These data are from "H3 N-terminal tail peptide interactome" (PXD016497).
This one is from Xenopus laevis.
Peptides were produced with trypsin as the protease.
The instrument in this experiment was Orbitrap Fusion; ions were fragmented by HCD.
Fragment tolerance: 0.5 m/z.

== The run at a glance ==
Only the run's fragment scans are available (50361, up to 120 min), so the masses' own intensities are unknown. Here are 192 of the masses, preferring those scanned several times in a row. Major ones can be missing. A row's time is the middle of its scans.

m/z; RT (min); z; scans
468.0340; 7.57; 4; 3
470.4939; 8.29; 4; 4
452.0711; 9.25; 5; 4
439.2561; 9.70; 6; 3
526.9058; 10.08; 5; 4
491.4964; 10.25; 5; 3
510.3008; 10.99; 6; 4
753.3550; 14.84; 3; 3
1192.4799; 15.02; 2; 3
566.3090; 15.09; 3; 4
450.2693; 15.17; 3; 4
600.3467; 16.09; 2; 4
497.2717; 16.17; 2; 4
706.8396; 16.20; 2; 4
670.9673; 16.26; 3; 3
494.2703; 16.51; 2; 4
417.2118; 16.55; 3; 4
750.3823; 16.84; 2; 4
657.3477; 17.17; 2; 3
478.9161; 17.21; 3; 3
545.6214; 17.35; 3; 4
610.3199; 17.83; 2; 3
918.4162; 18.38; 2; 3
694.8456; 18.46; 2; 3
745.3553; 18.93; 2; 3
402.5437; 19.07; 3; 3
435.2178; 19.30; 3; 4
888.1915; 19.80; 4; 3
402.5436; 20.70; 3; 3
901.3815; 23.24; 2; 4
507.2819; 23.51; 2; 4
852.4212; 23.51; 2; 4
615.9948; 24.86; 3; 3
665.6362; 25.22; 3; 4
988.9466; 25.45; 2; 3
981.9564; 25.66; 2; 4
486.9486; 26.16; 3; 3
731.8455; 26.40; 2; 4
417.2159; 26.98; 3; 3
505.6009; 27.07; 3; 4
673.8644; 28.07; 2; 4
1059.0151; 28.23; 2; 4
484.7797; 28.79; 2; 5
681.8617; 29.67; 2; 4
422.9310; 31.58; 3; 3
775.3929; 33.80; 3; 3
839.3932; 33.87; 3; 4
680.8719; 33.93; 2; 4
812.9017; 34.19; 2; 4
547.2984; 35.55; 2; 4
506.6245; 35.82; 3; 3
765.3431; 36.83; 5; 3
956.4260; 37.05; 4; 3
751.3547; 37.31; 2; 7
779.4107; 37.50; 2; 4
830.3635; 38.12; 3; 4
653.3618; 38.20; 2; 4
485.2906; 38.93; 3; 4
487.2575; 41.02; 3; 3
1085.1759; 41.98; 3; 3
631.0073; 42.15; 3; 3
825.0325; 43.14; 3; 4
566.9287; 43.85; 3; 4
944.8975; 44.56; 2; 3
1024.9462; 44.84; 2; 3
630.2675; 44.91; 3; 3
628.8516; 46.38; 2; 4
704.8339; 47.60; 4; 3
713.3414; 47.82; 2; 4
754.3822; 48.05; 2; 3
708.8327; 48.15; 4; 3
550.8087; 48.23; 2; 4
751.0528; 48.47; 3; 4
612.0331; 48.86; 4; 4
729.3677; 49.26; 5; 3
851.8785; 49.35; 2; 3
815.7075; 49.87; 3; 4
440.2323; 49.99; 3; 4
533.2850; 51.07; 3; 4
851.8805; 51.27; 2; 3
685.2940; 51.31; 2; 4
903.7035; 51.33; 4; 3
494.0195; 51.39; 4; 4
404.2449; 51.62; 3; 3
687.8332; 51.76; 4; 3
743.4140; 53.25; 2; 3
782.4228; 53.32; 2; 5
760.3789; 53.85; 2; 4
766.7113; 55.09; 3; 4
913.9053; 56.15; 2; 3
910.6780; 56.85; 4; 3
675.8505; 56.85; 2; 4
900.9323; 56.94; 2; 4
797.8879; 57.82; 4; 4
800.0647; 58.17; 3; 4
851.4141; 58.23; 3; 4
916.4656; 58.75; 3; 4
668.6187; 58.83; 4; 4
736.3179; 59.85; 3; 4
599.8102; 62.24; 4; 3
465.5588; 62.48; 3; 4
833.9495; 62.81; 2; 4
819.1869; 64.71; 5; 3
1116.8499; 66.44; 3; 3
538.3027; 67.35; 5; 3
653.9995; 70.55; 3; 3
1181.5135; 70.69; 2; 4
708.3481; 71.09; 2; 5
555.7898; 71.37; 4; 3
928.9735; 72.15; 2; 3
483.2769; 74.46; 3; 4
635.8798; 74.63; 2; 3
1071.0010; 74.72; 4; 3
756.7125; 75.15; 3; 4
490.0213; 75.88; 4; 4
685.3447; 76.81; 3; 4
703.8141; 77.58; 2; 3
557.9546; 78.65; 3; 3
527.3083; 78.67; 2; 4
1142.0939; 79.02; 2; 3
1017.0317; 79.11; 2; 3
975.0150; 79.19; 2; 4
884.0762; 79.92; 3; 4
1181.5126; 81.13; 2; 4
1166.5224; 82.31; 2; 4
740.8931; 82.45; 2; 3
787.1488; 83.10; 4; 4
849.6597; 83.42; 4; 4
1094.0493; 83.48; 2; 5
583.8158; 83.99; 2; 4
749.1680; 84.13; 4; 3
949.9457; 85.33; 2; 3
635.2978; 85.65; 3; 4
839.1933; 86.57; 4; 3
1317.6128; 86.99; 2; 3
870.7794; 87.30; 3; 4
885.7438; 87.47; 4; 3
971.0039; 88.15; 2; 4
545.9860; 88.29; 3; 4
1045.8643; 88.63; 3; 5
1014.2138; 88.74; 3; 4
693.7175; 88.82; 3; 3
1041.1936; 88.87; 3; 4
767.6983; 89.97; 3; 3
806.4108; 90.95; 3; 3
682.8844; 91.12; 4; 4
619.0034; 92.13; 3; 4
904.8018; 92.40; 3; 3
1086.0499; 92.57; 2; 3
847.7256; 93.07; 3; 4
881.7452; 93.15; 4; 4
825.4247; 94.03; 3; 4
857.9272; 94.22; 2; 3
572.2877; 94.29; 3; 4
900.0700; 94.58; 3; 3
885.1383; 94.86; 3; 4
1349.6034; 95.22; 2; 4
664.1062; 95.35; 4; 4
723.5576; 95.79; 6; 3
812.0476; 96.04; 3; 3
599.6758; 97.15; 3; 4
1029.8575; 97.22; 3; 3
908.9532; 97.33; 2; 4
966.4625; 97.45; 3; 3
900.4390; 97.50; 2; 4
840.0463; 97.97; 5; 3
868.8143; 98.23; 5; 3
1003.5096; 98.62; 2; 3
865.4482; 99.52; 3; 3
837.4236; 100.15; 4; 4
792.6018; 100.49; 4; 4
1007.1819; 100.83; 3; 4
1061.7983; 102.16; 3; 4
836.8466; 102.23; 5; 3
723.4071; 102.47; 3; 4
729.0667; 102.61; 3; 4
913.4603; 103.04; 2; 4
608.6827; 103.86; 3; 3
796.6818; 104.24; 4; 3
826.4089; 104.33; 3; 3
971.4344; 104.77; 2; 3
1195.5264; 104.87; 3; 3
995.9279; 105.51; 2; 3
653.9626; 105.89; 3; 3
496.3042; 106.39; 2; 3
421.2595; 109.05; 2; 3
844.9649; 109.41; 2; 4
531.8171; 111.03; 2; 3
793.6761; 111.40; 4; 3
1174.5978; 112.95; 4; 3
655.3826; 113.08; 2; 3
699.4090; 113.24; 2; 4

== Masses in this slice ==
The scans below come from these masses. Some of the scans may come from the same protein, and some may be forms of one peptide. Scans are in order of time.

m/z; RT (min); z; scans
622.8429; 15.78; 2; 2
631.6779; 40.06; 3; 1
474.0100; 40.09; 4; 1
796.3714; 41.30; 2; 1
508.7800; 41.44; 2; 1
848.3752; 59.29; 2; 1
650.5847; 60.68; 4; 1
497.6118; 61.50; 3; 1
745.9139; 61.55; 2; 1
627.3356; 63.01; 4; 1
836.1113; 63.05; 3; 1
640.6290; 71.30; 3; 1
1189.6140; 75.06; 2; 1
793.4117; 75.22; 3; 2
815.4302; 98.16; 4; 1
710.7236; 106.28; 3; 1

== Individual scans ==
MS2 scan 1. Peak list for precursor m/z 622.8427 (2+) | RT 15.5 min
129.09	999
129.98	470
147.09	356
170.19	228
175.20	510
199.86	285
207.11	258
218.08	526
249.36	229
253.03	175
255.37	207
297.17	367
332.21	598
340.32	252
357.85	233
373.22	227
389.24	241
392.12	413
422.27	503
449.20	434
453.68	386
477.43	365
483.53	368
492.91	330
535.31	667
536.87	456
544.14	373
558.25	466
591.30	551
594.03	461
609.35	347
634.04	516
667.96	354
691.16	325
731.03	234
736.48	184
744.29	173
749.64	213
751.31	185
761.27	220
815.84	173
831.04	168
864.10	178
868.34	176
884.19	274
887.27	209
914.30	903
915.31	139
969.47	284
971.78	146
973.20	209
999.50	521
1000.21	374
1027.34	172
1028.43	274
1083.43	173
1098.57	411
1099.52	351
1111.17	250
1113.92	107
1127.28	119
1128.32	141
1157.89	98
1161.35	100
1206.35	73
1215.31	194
Matches: not identified

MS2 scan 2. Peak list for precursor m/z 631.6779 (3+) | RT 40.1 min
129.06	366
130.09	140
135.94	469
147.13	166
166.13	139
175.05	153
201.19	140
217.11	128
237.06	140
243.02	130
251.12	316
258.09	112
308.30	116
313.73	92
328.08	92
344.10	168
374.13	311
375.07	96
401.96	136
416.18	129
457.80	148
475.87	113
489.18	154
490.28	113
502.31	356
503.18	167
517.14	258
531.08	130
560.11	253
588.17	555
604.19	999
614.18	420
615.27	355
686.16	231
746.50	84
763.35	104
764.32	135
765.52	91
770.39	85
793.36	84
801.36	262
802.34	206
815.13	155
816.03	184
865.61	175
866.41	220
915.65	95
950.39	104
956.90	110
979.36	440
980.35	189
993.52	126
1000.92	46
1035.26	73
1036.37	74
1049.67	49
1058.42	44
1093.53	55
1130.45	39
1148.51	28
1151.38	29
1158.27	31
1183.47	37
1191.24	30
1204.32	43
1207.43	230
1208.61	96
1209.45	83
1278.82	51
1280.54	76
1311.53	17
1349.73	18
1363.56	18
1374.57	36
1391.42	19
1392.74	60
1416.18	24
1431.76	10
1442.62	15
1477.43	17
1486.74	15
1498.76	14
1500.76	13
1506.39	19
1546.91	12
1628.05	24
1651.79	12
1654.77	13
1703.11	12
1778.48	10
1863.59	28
Matches:
1) YTTRLQSEIDALKAQR (confident, 99%)
Peaks accounted for:
135.94 → Y immonium
175.05 → y1
237.06 → a2
308.30 → y5++
344.10 → y6++
374.13 → y3
375.07 → y3 iso1
457.80 → y8++
502.31 → y4
531.08 → b14+++
604.19 → b10++
615.27 → y5
686.16 → y12++ or y6
763.35 → b6
764.32 → y13++
801.36 → y7
815.13 → y14++
865.61 → y15++
979.36 → b8
980.35 → b8 iso1
1130.45 → y10
1207.43 → b10
1208.61 → b10 iso1
1374.57 → b12-NH3

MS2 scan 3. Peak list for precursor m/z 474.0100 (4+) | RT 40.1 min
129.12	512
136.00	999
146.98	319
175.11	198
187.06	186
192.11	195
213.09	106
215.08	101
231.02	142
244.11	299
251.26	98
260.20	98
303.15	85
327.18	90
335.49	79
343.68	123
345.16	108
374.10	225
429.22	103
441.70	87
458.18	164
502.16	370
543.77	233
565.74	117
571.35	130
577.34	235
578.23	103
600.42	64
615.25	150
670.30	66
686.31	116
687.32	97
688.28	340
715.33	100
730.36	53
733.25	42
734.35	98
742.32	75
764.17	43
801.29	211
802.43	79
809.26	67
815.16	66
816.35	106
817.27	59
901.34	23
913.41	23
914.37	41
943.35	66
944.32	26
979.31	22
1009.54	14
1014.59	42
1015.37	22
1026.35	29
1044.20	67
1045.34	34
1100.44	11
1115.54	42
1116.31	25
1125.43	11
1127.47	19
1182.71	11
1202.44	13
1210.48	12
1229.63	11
The same neutral mass as scan 2, at another charge and at about the same time. The peaks in common include that scan's b8, y1, y3, y4, y5, y6++, y7 and y13++.
Matches:
1) YTTRLQSEIDALKAQR (confident, 99%)
Peaks accounted for:
136.00 → Y immonium
175.11 → y1
303.15 → y2
343.68 → y6++
374.10 → y3
458.18 → y8++ or y12+++
502.16 → y4
543.77 → y14+++
565.74 → y10++
577.34 → y15+++
615.25 → y5
686.31 → y6
764.17 → y13++
801.29 → y7
802.43 → y7 iso1
914.37 → y8
979.31 → b8
1026.35 → y9-NH3

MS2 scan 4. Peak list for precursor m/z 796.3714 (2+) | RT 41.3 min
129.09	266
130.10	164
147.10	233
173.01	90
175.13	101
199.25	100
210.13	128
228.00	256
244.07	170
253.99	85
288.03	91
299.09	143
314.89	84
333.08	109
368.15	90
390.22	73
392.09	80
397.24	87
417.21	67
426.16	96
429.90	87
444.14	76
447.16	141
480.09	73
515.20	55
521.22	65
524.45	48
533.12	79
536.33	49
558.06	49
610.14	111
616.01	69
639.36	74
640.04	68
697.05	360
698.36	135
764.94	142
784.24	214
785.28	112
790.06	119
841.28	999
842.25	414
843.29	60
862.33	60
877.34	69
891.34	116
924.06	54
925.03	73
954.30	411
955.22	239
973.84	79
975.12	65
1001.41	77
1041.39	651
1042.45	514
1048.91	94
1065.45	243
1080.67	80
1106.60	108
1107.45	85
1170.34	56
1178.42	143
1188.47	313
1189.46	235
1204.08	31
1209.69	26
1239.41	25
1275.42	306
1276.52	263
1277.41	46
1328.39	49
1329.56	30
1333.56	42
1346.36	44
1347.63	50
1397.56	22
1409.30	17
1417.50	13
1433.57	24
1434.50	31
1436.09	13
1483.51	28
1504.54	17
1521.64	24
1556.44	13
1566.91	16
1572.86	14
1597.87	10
Matches:
1) ASSASFSLGSSYGGASR (confident, 99%)
Peaks accounted for:
175.13 → y1
228.00 → b3-H2O
244.07 → y2-H2O
299.09 → b4-H2O
333.08 → y3
390.22 → y4
447.16 → y5
521.22 → y11++
533.12 → b6-H2O
610.14 → y6 or a7
697.05 → y7
784.24 → y8
785.28 → y8 iso1
841.28 → y9
842.25 → y9 iso1
877.34 → b10-H2O
954.30 → y10
955.22 → y10 iso1
1041.39 → y11
1042.45 → y11 iso1
1188.47 → y12
1189.46 → y12 iso1
1275.42 → y13
1276.52 → y13 iso1
1417.50 → b16
1433.57 → y15

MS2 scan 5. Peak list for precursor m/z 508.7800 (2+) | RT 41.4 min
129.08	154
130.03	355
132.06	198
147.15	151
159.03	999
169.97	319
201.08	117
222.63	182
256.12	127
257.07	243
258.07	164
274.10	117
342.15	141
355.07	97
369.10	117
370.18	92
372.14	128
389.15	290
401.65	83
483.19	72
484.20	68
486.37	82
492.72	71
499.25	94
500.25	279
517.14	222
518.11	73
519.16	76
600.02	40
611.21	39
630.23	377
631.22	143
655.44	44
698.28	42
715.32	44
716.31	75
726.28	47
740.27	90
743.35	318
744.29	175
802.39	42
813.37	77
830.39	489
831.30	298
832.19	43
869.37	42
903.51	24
Matches:
1) WSLLQNQK (confident, 99%)
Peaks accounted for:
129.08 → y1-H2O
130.03 → y1-NH3
147.15 → y1
256.12 → b2-H2O
257.07 → y2-H2O
274.10 → b2
369.10 → b3-H2O
372.14 → y3-NH3 or y6++
389.15 → y3
483.19 → b4-NH3
517.14 → y4
518.11 → y4 iso1
611.21 → b5-NH3
630.23 → y5
631.22 → y5 iso1
726.28 → y6-NH3
743.35 → y6
744.29 → y6 iso1
813.37 → y7-NH3
830.39 → y7
831.30 → y7 iso1

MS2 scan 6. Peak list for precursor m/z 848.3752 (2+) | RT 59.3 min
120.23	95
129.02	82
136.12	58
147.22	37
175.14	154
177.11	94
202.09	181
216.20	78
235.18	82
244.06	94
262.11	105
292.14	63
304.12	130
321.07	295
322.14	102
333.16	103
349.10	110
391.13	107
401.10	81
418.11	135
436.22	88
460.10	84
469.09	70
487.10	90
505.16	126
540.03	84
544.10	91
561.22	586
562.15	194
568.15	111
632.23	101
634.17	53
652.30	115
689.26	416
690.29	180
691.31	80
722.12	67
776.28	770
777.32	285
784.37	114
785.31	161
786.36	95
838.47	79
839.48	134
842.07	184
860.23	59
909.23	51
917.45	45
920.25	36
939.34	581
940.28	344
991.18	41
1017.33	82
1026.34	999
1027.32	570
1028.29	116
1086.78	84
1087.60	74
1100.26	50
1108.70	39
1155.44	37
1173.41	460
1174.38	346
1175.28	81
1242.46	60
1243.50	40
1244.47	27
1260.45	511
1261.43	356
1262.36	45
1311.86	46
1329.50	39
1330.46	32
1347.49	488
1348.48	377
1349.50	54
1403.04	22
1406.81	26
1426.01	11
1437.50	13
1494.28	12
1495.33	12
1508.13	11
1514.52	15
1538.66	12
Matches:
1) SGGFSSFSYSGAPMASR (confident, 99%)
Peaks accounted for:
136.12 → Y immonium
175.14 → y1
202.09 → b3
244.06 → y2-H2O
262.11 → y2
321.07 → a4
333.16 → y3
349.10 → b4
418.11 → b5-H2O
436.22 → b5
505.16 → b6-H2O
544.10 → y5-NH3
561.22 → y5
562.15 → y5 iso1
632.23 → y6
652.30 → b7-H2O
689.26 → y7
690.29 → y7 iso1
776.28 → y8
777.32 → y8 iso1
839.48 → prec-H2O++
920.25 → b9
939.34 → y9
940.28 → y9 iso1
1026.34 → y10
1027.32 → y10 iso1
1155.44 → y11-H2O
1173.41 → y11
1174.38 → y11 iso1
1242.46 → y12-H2O
1260.45 → y12
1261.43 → y12 iso1
1329.50 → y13-H2O
1347.49 → y13
1348.48 → y13 iso1

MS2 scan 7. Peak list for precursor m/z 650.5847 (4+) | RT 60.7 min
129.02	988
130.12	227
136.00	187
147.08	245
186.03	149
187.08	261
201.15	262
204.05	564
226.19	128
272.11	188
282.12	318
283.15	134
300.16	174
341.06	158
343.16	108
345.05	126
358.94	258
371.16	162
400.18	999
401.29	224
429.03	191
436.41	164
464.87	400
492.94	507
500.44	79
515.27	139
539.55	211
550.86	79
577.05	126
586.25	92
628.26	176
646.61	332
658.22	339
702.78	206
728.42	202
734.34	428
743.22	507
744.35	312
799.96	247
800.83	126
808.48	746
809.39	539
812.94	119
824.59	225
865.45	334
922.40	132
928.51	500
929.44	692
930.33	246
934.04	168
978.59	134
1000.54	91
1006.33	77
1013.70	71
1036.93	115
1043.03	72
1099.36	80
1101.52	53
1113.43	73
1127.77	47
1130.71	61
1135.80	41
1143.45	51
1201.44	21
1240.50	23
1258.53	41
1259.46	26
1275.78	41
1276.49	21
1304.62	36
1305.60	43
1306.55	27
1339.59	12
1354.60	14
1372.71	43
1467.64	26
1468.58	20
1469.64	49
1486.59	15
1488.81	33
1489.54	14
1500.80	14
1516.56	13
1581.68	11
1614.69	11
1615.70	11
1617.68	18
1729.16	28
Matches:
1) TTPLQCQLVENSKDKGDNGVTVPR (confident, 99%)
Peaks accounted for:
186.03 → y3++ or b2-NH3
272.11 → y2
282.12 → b3-H2O
300.16 → b3
371.16 → y3
492.94 → b9++
539.55 → y15+++
628.26 → y6
658.22 → b12++ or b18+++
808.48 → y15++
929.44 → b17++
978.59 → y18++
1113.43 → b10
1372.71 → y13
1469.64 → y14-NH3

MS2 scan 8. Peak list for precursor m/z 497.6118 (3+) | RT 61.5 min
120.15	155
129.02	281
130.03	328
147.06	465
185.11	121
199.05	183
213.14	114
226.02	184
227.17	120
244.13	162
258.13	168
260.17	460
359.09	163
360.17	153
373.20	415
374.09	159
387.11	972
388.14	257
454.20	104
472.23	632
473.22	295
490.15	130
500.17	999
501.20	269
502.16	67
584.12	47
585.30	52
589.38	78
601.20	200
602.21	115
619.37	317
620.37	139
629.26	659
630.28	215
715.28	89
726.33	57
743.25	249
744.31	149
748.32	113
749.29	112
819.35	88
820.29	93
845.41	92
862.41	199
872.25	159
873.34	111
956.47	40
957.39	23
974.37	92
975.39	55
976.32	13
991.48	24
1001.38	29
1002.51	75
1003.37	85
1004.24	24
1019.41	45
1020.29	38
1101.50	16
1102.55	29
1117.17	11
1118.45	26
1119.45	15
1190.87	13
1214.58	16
Matches:
1) RTELENEFVLLK (confident, 99%)
Peaks accounted for:
129.02 → a1 or y1-H2O
130.03 → b2++ or y1-NH3
147.06 → y1
258.13 → b2
260.17 → y2
359.09 → a3
373.20 → y3
387.11 → b3
388.14 → b3 iso1
454.20 → y4-H2O
472.23 → y4
500.17 → b4
501.20 → b4 iso1
601.20 → a5
619.37 → y5
620.37 → y5 iso1
629.26 → b5
630.28 → b5 iso1
726.33 → b6-NH3
743.25 → b6
744.31 → b6 iso1
748.32 → y6
845.41 → y7-NH3
862.41 → y7
872.25 → b7
873.34 → b7 iso1
991.48 → y8
1001.38 → b8-H2O
1019.41 → b8
1118.45 → b9
1119.45 → b9 iso1

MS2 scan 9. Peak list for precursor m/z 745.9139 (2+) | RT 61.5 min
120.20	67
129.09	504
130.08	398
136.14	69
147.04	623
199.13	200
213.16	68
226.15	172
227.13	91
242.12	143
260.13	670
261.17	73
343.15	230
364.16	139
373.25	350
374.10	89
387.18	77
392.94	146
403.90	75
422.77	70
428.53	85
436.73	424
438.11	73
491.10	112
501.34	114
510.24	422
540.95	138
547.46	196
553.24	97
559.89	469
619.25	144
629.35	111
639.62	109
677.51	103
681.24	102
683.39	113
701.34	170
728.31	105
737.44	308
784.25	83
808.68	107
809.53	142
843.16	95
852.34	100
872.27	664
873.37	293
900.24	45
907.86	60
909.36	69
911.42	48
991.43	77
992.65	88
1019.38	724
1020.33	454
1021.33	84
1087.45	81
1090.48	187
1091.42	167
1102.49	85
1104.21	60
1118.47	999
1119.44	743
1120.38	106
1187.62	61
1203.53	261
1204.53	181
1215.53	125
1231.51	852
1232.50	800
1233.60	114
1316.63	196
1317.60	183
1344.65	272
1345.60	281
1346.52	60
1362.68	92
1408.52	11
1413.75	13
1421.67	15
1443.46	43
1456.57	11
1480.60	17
Same neutral mass as scan 8, at another charge and at about the same time. Recurring here: scan 8's b5, b7, b8, b9, y1, y2, y3 and y5.
Matches:
1) RTELENEFVLLK (confident, 99%)
Peaks accounted for:
120.20 → F immonium
129.09 → a1
147.04 → y1
242.12 → y2-H2O
260.13 → y2
373.25 → y3
374.10 → y3 iso1
387.18 → b3
422.77 → y7-H2O++
436.73 → b7++
510.24 → b8++
553.24 → y9++
559.89 → b9++
619.25 → y5
629.35 → b5
872.27 → b7
873.37 → b7 iso1
1019.38 → b8
1020.33 → b8 iso1
1087.45 → y9-NH3
1090.48 → a9
1118.47 → b9
1119.44 → b9 iso1
1203.53 → a10
1215.53 → y10-H2O
1231.51 → b10
1232.50 → b10 iso1
1233.60 → y10
1316.63 → y11-H2O or a11
1344.65 → b11
1345.60 → b11 iso1

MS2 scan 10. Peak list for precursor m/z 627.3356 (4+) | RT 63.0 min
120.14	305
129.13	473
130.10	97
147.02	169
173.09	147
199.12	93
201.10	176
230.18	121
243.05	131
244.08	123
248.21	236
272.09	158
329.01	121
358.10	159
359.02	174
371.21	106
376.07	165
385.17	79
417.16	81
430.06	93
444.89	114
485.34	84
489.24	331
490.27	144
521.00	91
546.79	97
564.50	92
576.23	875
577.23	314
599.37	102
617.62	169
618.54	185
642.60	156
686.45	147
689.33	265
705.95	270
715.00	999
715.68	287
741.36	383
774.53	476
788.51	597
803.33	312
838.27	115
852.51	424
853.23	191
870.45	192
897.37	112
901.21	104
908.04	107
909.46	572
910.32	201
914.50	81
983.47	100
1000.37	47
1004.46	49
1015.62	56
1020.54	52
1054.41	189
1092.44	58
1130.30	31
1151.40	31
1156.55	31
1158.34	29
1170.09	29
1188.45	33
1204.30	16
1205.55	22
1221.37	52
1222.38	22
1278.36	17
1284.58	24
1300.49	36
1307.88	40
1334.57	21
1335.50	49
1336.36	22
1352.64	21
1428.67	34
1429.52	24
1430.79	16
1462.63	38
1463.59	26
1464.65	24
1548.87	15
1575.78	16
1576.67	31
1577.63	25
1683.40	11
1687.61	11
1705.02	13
Matches:
1) KLLEGEESRLESGFQNLSIQTK (confident, 99%)
Peaks accounted for:
120.14 → F immonium
129.13 → y1-H2O
147.02 → y1
243.05 → b4++
248.21 → y2
358.10 → y3-H2O
359.02 → y3-NH3
376.07 → y3
489.24 → y4
490.27 → y4 iso1
576.23 → y5
577.23 → y5 iso1
642.60 → b11++
686.45 → b12++
689.33 → y6
705.95 → b13-H2O++
715.00 → b13++
788.51 → b14++
803.33 → y7
852.51 → b15++
909.46 → b16++
914.50 → y8-NH3
983.47 → y17++
1000.37 → b18-H2O++
1130.30 → b20++
1205.55 → y11-NH3
1284.58 → b11
1334.57 → y12-NH3
1428.67 → b13
1429.52 → b13 iso1
1575.78 → b14

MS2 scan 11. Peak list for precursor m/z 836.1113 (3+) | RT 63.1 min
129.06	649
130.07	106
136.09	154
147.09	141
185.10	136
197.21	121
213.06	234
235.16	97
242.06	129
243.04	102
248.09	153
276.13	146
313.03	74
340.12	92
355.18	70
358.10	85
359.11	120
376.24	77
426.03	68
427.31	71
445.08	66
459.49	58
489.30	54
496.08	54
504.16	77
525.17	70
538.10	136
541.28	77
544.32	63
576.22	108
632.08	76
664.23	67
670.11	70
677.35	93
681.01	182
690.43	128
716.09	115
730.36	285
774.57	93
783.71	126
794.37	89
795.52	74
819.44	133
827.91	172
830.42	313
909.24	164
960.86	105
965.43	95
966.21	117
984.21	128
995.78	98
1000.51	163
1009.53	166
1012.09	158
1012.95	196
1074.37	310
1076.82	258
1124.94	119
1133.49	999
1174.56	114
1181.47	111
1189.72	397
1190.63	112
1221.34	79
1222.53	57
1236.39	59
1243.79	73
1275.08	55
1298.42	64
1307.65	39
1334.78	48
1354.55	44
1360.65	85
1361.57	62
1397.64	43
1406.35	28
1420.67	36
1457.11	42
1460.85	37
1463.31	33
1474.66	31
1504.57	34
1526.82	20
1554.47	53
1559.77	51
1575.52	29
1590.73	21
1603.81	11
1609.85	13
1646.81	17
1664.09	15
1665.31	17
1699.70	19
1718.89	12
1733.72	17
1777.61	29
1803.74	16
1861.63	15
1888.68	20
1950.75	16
Same neutral mass as scan 10, at another charge and at about the same time. Recurring here: scan 10's b16++, y1, y2, y3, y4 and y5.
Matches:
1) KLLEGEESRLESGFQNLSIQTK (confident, 99%)
Peaks accounted for:
129.06 → y1-H2O
147.09 → y1
242.06 → b2
248.09 → y2
355.18 → b3
358.10 → y3-H2O
359.11 → y3-NH3
376.24 → y3
489.30 → y4
541.28 → b5
576.22 → y5
677.35 → b12-H2O++
830.42 → prec-H2O+++
909.24 → b16++
966.21 → b17++
1000.51 → b18-H2O++
1009.53 → b18++
1012.09 → y18++
1076.82 → y19++
1133.49 → y20++
1189.72 → y21++
1354.55 → b12-NH3

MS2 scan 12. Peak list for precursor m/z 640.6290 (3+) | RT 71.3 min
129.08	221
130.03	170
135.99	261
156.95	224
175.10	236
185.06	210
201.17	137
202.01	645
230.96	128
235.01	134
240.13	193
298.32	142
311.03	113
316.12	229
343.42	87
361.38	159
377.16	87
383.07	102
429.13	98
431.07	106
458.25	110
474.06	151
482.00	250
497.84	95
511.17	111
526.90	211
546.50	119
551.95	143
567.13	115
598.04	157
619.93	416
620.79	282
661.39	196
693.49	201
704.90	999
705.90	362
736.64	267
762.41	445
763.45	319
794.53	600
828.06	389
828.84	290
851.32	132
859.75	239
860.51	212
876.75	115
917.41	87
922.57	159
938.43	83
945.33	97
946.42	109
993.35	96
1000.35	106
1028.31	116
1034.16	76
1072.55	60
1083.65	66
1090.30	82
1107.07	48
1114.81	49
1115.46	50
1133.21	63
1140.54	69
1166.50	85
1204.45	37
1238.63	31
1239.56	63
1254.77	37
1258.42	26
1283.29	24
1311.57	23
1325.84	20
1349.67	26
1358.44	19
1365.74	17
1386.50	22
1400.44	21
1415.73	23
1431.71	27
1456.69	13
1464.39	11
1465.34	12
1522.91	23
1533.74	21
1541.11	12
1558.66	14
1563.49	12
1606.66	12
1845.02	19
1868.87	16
Matches:
1) SNMDSM(+15.99)FEAYIGNLRR (confident, 99%)
Peaks accounted for:
135.99 → Y immonium
175.10 → y1
185.06 → b2-NH3
202.01 → b2
431.07 → b4-NH3
482.00 → y8++
546.50 → y9++
619.93 → y10++
693.49 → y11++
736.64 → y12++
794.53 → y13++
859.75 → y14++
917.41 → y15++
1238.63 → y10

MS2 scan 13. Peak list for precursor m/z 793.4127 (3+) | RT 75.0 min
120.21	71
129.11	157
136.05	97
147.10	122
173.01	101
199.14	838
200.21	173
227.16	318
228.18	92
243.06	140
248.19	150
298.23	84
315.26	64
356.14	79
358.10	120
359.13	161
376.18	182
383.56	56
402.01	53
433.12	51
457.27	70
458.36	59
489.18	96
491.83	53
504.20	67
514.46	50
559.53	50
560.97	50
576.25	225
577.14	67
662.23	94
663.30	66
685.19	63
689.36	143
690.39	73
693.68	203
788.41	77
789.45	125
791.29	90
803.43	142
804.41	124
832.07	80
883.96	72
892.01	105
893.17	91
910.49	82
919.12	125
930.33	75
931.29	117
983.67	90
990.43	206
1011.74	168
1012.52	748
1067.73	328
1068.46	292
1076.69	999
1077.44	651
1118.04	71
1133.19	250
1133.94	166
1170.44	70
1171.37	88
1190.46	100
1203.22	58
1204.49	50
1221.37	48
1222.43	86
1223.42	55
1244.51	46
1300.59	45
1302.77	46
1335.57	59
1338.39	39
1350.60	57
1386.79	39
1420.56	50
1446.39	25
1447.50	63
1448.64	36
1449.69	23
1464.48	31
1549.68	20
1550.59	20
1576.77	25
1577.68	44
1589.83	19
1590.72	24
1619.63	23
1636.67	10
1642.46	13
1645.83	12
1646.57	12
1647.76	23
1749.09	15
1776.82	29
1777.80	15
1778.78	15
Against scan 11, this peptide measures about 128.10 Da lighter. Shared peaks include that scan's y1, y2, y3, y4, y5, y18++, y19++ and y20++. Shifted by that mass: scan 11's b3 to 227.16 (b2 here).
Matches:
1) LLEGEESRLESGFQNLSIQTK (confident, 99%)
Peaks accounted for:
129.11 → y1-H2O
147.10 → y1
199.14 → a2
227.16 → b2
248.19 → y2
356.14 → b3
358.10 → y3-H2O
359.13 → y3-NH3
376.18 → y3
489.18 → y4
514.46 → b9++
576.25 → y5
577.14 → y5 iso1
689.36 → y6
690.39 → y6 iso1
788.41 → b14++
803.43 → y7
919.12 → y16++
983.67 → y17++
1011.74 → y18++
1067.73 → y19-H2O++
1076.69 → y19++
1133.19 → y20++
1300.59 → b12

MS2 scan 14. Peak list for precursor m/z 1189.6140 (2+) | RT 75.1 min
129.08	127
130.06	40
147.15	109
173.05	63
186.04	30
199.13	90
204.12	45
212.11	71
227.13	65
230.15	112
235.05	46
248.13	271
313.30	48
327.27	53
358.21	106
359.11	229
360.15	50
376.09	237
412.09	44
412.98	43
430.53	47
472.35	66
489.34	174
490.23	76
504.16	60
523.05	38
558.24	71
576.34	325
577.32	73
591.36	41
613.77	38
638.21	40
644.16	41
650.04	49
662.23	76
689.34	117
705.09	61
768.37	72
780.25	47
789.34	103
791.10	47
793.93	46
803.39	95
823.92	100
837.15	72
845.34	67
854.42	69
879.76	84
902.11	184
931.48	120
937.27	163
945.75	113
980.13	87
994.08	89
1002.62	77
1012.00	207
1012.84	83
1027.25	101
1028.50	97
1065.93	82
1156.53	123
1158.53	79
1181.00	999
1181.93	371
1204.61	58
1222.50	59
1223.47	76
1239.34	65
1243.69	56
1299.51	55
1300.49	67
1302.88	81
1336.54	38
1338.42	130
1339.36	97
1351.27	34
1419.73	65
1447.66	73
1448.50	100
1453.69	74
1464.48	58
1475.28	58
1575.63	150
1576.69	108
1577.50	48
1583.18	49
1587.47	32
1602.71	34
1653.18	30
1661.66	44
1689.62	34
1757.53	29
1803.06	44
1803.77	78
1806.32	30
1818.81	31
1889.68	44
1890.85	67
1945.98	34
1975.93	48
The same neutral mass as scan 13, in a different charge state and at about the same time. Recurring here: that scan's y1, y2, y3, y4, y5, y6, y7 and y18++.
Matches:
1) LLEGEESRLESGFQNLSIQTK (confident, 99%)
Peaks accounted for:
129.08 → y1-H2O
147.15 → y1
199.13 → a2
227.13 → b2
230.15 → y2-H2O
248.13 → y2
358.21 → y3-H2O
359.11 → y3-NH3
360.15 → y3-NH3 iso1
376.09 → y3
472.35 → y4-NH3
489.34 → y4
490.23 → y4 iso1
558.24 → y5-H2O
576.34 → y5
577.32 → y5 iso1
689.34 → y6
803.39 → y7
854.42 → y15++
902.11 → b16++
931.48 → y8
945.75 → b17++
1012.00 → y18++
1027.25 → b9
1065.93 → b19++
1156.53 → b10
1181.00 → prec-H2O++
1204.61 → y11-H2O
1222.50 → y11
1243.69 → b11
1300.49 → b12
1419.73 → a13
1575.63 → b14
1576.69 → b14 iso1
1602.71 → y14-H2O
1689.62 → b15
1818.81 → y16-H2O
1889.68 → b17

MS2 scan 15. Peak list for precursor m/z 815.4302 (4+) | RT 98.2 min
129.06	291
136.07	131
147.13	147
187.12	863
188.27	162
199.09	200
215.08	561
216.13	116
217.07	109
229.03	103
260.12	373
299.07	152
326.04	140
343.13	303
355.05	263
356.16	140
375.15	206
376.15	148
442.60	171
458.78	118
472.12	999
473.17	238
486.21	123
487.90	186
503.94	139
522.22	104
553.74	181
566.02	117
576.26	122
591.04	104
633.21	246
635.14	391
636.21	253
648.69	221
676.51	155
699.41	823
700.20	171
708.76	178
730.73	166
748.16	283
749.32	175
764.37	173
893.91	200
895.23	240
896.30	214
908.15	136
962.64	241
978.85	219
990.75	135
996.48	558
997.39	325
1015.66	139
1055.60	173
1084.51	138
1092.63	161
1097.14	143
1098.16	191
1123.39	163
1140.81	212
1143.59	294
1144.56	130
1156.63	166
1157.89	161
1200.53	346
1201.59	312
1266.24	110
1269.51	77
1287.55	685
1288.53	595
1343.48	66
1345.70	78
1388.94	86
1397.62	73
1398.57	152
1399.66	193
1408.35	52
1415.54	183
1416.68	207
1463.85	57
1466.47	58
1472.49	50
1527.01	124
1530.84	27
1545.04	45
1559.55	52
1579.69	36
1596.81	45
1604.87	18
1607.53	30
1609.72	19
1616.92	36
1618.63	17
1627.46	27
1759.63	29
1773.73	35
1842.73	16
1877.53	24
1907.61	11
Matches:
1) GLGFLLQMSFGVICNAIILAAYLVADCSDIK (probable, 90%)
Peaks accounted for:
129.06 → y1-H2O
136.07 → Y immonium
147.13 → y1
260.12 → y2
375.15 → y3 or b4
635.14 → y12++
748.16 → y14++
996.48 → b19++
1156.63 → y22++
1200.53 → y23++
1345.70 → b13-H2O
1399.66 → b27++
1545.04 → y29++

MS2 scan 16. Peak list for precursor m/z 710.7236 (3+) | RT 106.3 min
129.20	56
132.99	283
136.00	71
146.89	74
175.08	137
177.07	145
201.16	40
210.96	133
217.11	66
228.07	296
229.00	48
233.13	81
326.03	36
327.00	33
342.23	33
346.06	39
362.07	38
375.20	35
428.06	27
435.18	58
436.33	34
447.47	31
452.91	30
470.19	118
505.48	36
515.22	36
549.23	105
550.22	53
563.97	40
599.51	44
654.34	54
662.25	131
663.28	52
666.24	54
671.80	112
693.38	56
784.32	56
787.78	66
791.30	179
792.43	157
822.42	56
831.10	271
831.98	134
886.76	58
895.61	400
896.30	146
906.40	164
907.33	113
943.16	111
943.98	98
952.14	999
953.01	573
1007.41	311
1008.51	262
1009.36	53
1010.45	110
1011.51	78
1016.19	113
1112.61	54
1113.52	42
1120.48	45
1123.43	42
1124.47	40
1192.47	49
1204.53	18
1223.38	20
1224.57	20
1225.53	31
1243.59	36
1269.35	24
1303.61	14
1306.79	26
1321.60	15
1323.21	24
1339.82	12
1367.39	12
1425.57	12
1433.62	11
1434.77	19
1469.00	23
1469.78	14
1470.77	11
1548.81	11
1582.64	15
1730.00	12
Matches:
1) VQLEARLEALTDEINFLR (confident, 99%)
Peaks accounted for:
175.08 → y1
210.96 → b2-NH3
228.07 → b2
435.18 → y3
470.19 → b4
549.23 → y4
662.25 → y5
663.28 → y5 iso1
671.80 → y17-H2O+++
791.30 → y6 or b14++
831.10 → y14++
895.61 → y15++
906.40 → y7
907.33 → y7 iso1
943.16 → y16-H2O++
952.14 → y16++
1007.41 → y8
1010.45 → b9
1011.51 → b9 iso1
1016.19 → y17++
1120.48 → y9
1123.43 → b10
1224.57 → b11
1433.62 → y12

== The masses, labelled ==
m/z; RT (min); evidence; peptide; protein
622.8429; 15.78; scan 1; unknown; -
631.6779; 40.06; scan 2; YTTRLQSEIDALKAQR; Keratin, type II cytoskeletal 8 (P08776) (or a close relative)
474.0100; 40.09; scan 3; YTTRLQSEIDALKAQR; Keratin, type II cytoskeletal 8 (P08776) (or a close relative)
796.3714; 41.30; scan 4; ASSASFSLGSSYGGASR; Keratin, type II cytoskeletal 8 (P08776) (or a close relative)
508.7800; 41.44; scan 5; WSLLQNQK; a variant or close relative of Keratin, type II cytoskeletal 8 (P08776)
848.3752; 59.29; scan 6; SGGFSSFSYSGAPMASR; Keratin, type II cytoskeletal 8 (P08776) (or a close relative)
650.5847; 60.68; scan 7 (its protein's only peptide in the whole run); TTPLQCQLVENSKDKGDNGVTVPR; DUF4590 domain-containing protein (A0A974H579) (rests on one peptide)
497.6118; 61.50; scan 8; RTELENEFVLLK; Keratin, type II cytoskeletal 8 (P08776) (or a close relative)
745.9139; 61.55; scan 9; RTELENEFVLLK; Keratin, type II cytoskeletal 8 (P08776) (or a close relative)
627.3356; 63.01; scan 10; KLLEGEESRLESGFQNLSIQTK; Keratin, type II cytoskeletal 8 (P08776) (or a close relative)
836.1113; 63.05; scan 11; KLLEGEESRLESGFQNLSIQTK; Keratin, type II cytoskeletal 8 (P08776) (or a close relative)
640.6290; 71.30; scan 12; SNMDSM(+15.99)FEAYIGNLRR; a variant or close relative of Keratin, type II cytoskeletal 8 (P08776)
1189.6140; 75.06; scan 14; LLEGEESRLESGFQNLSIQTK; Keratin, type II cytoskeletal 8 (P08776) (or a close relative)
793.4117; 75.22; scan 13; LLEGEESRLESGFQNLSIQTK; Keratin, type II cytoskeletal 8 (P08776) (or a close relative)
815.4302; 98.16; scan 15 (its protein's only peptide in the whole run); GLGFLLQMSFGVICNAIILAAYLVADCSDIK; Vomeronasal type-1 receptor (A0A8J1M672) (rests on one peptide)
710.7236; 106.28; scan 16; VQLEARLEALTDEINFLR; Keratin, type II cytoskeletal 8 (P08776) (or a close relative)

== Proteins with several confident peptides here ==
- Scans 2, 3, 4, 5, 6, 8, 9, 10, 11, 12, 13, 14 and 16: 9 peptides of Keratin, type II cytoskeletal 8 (P08776) or of its close relatives.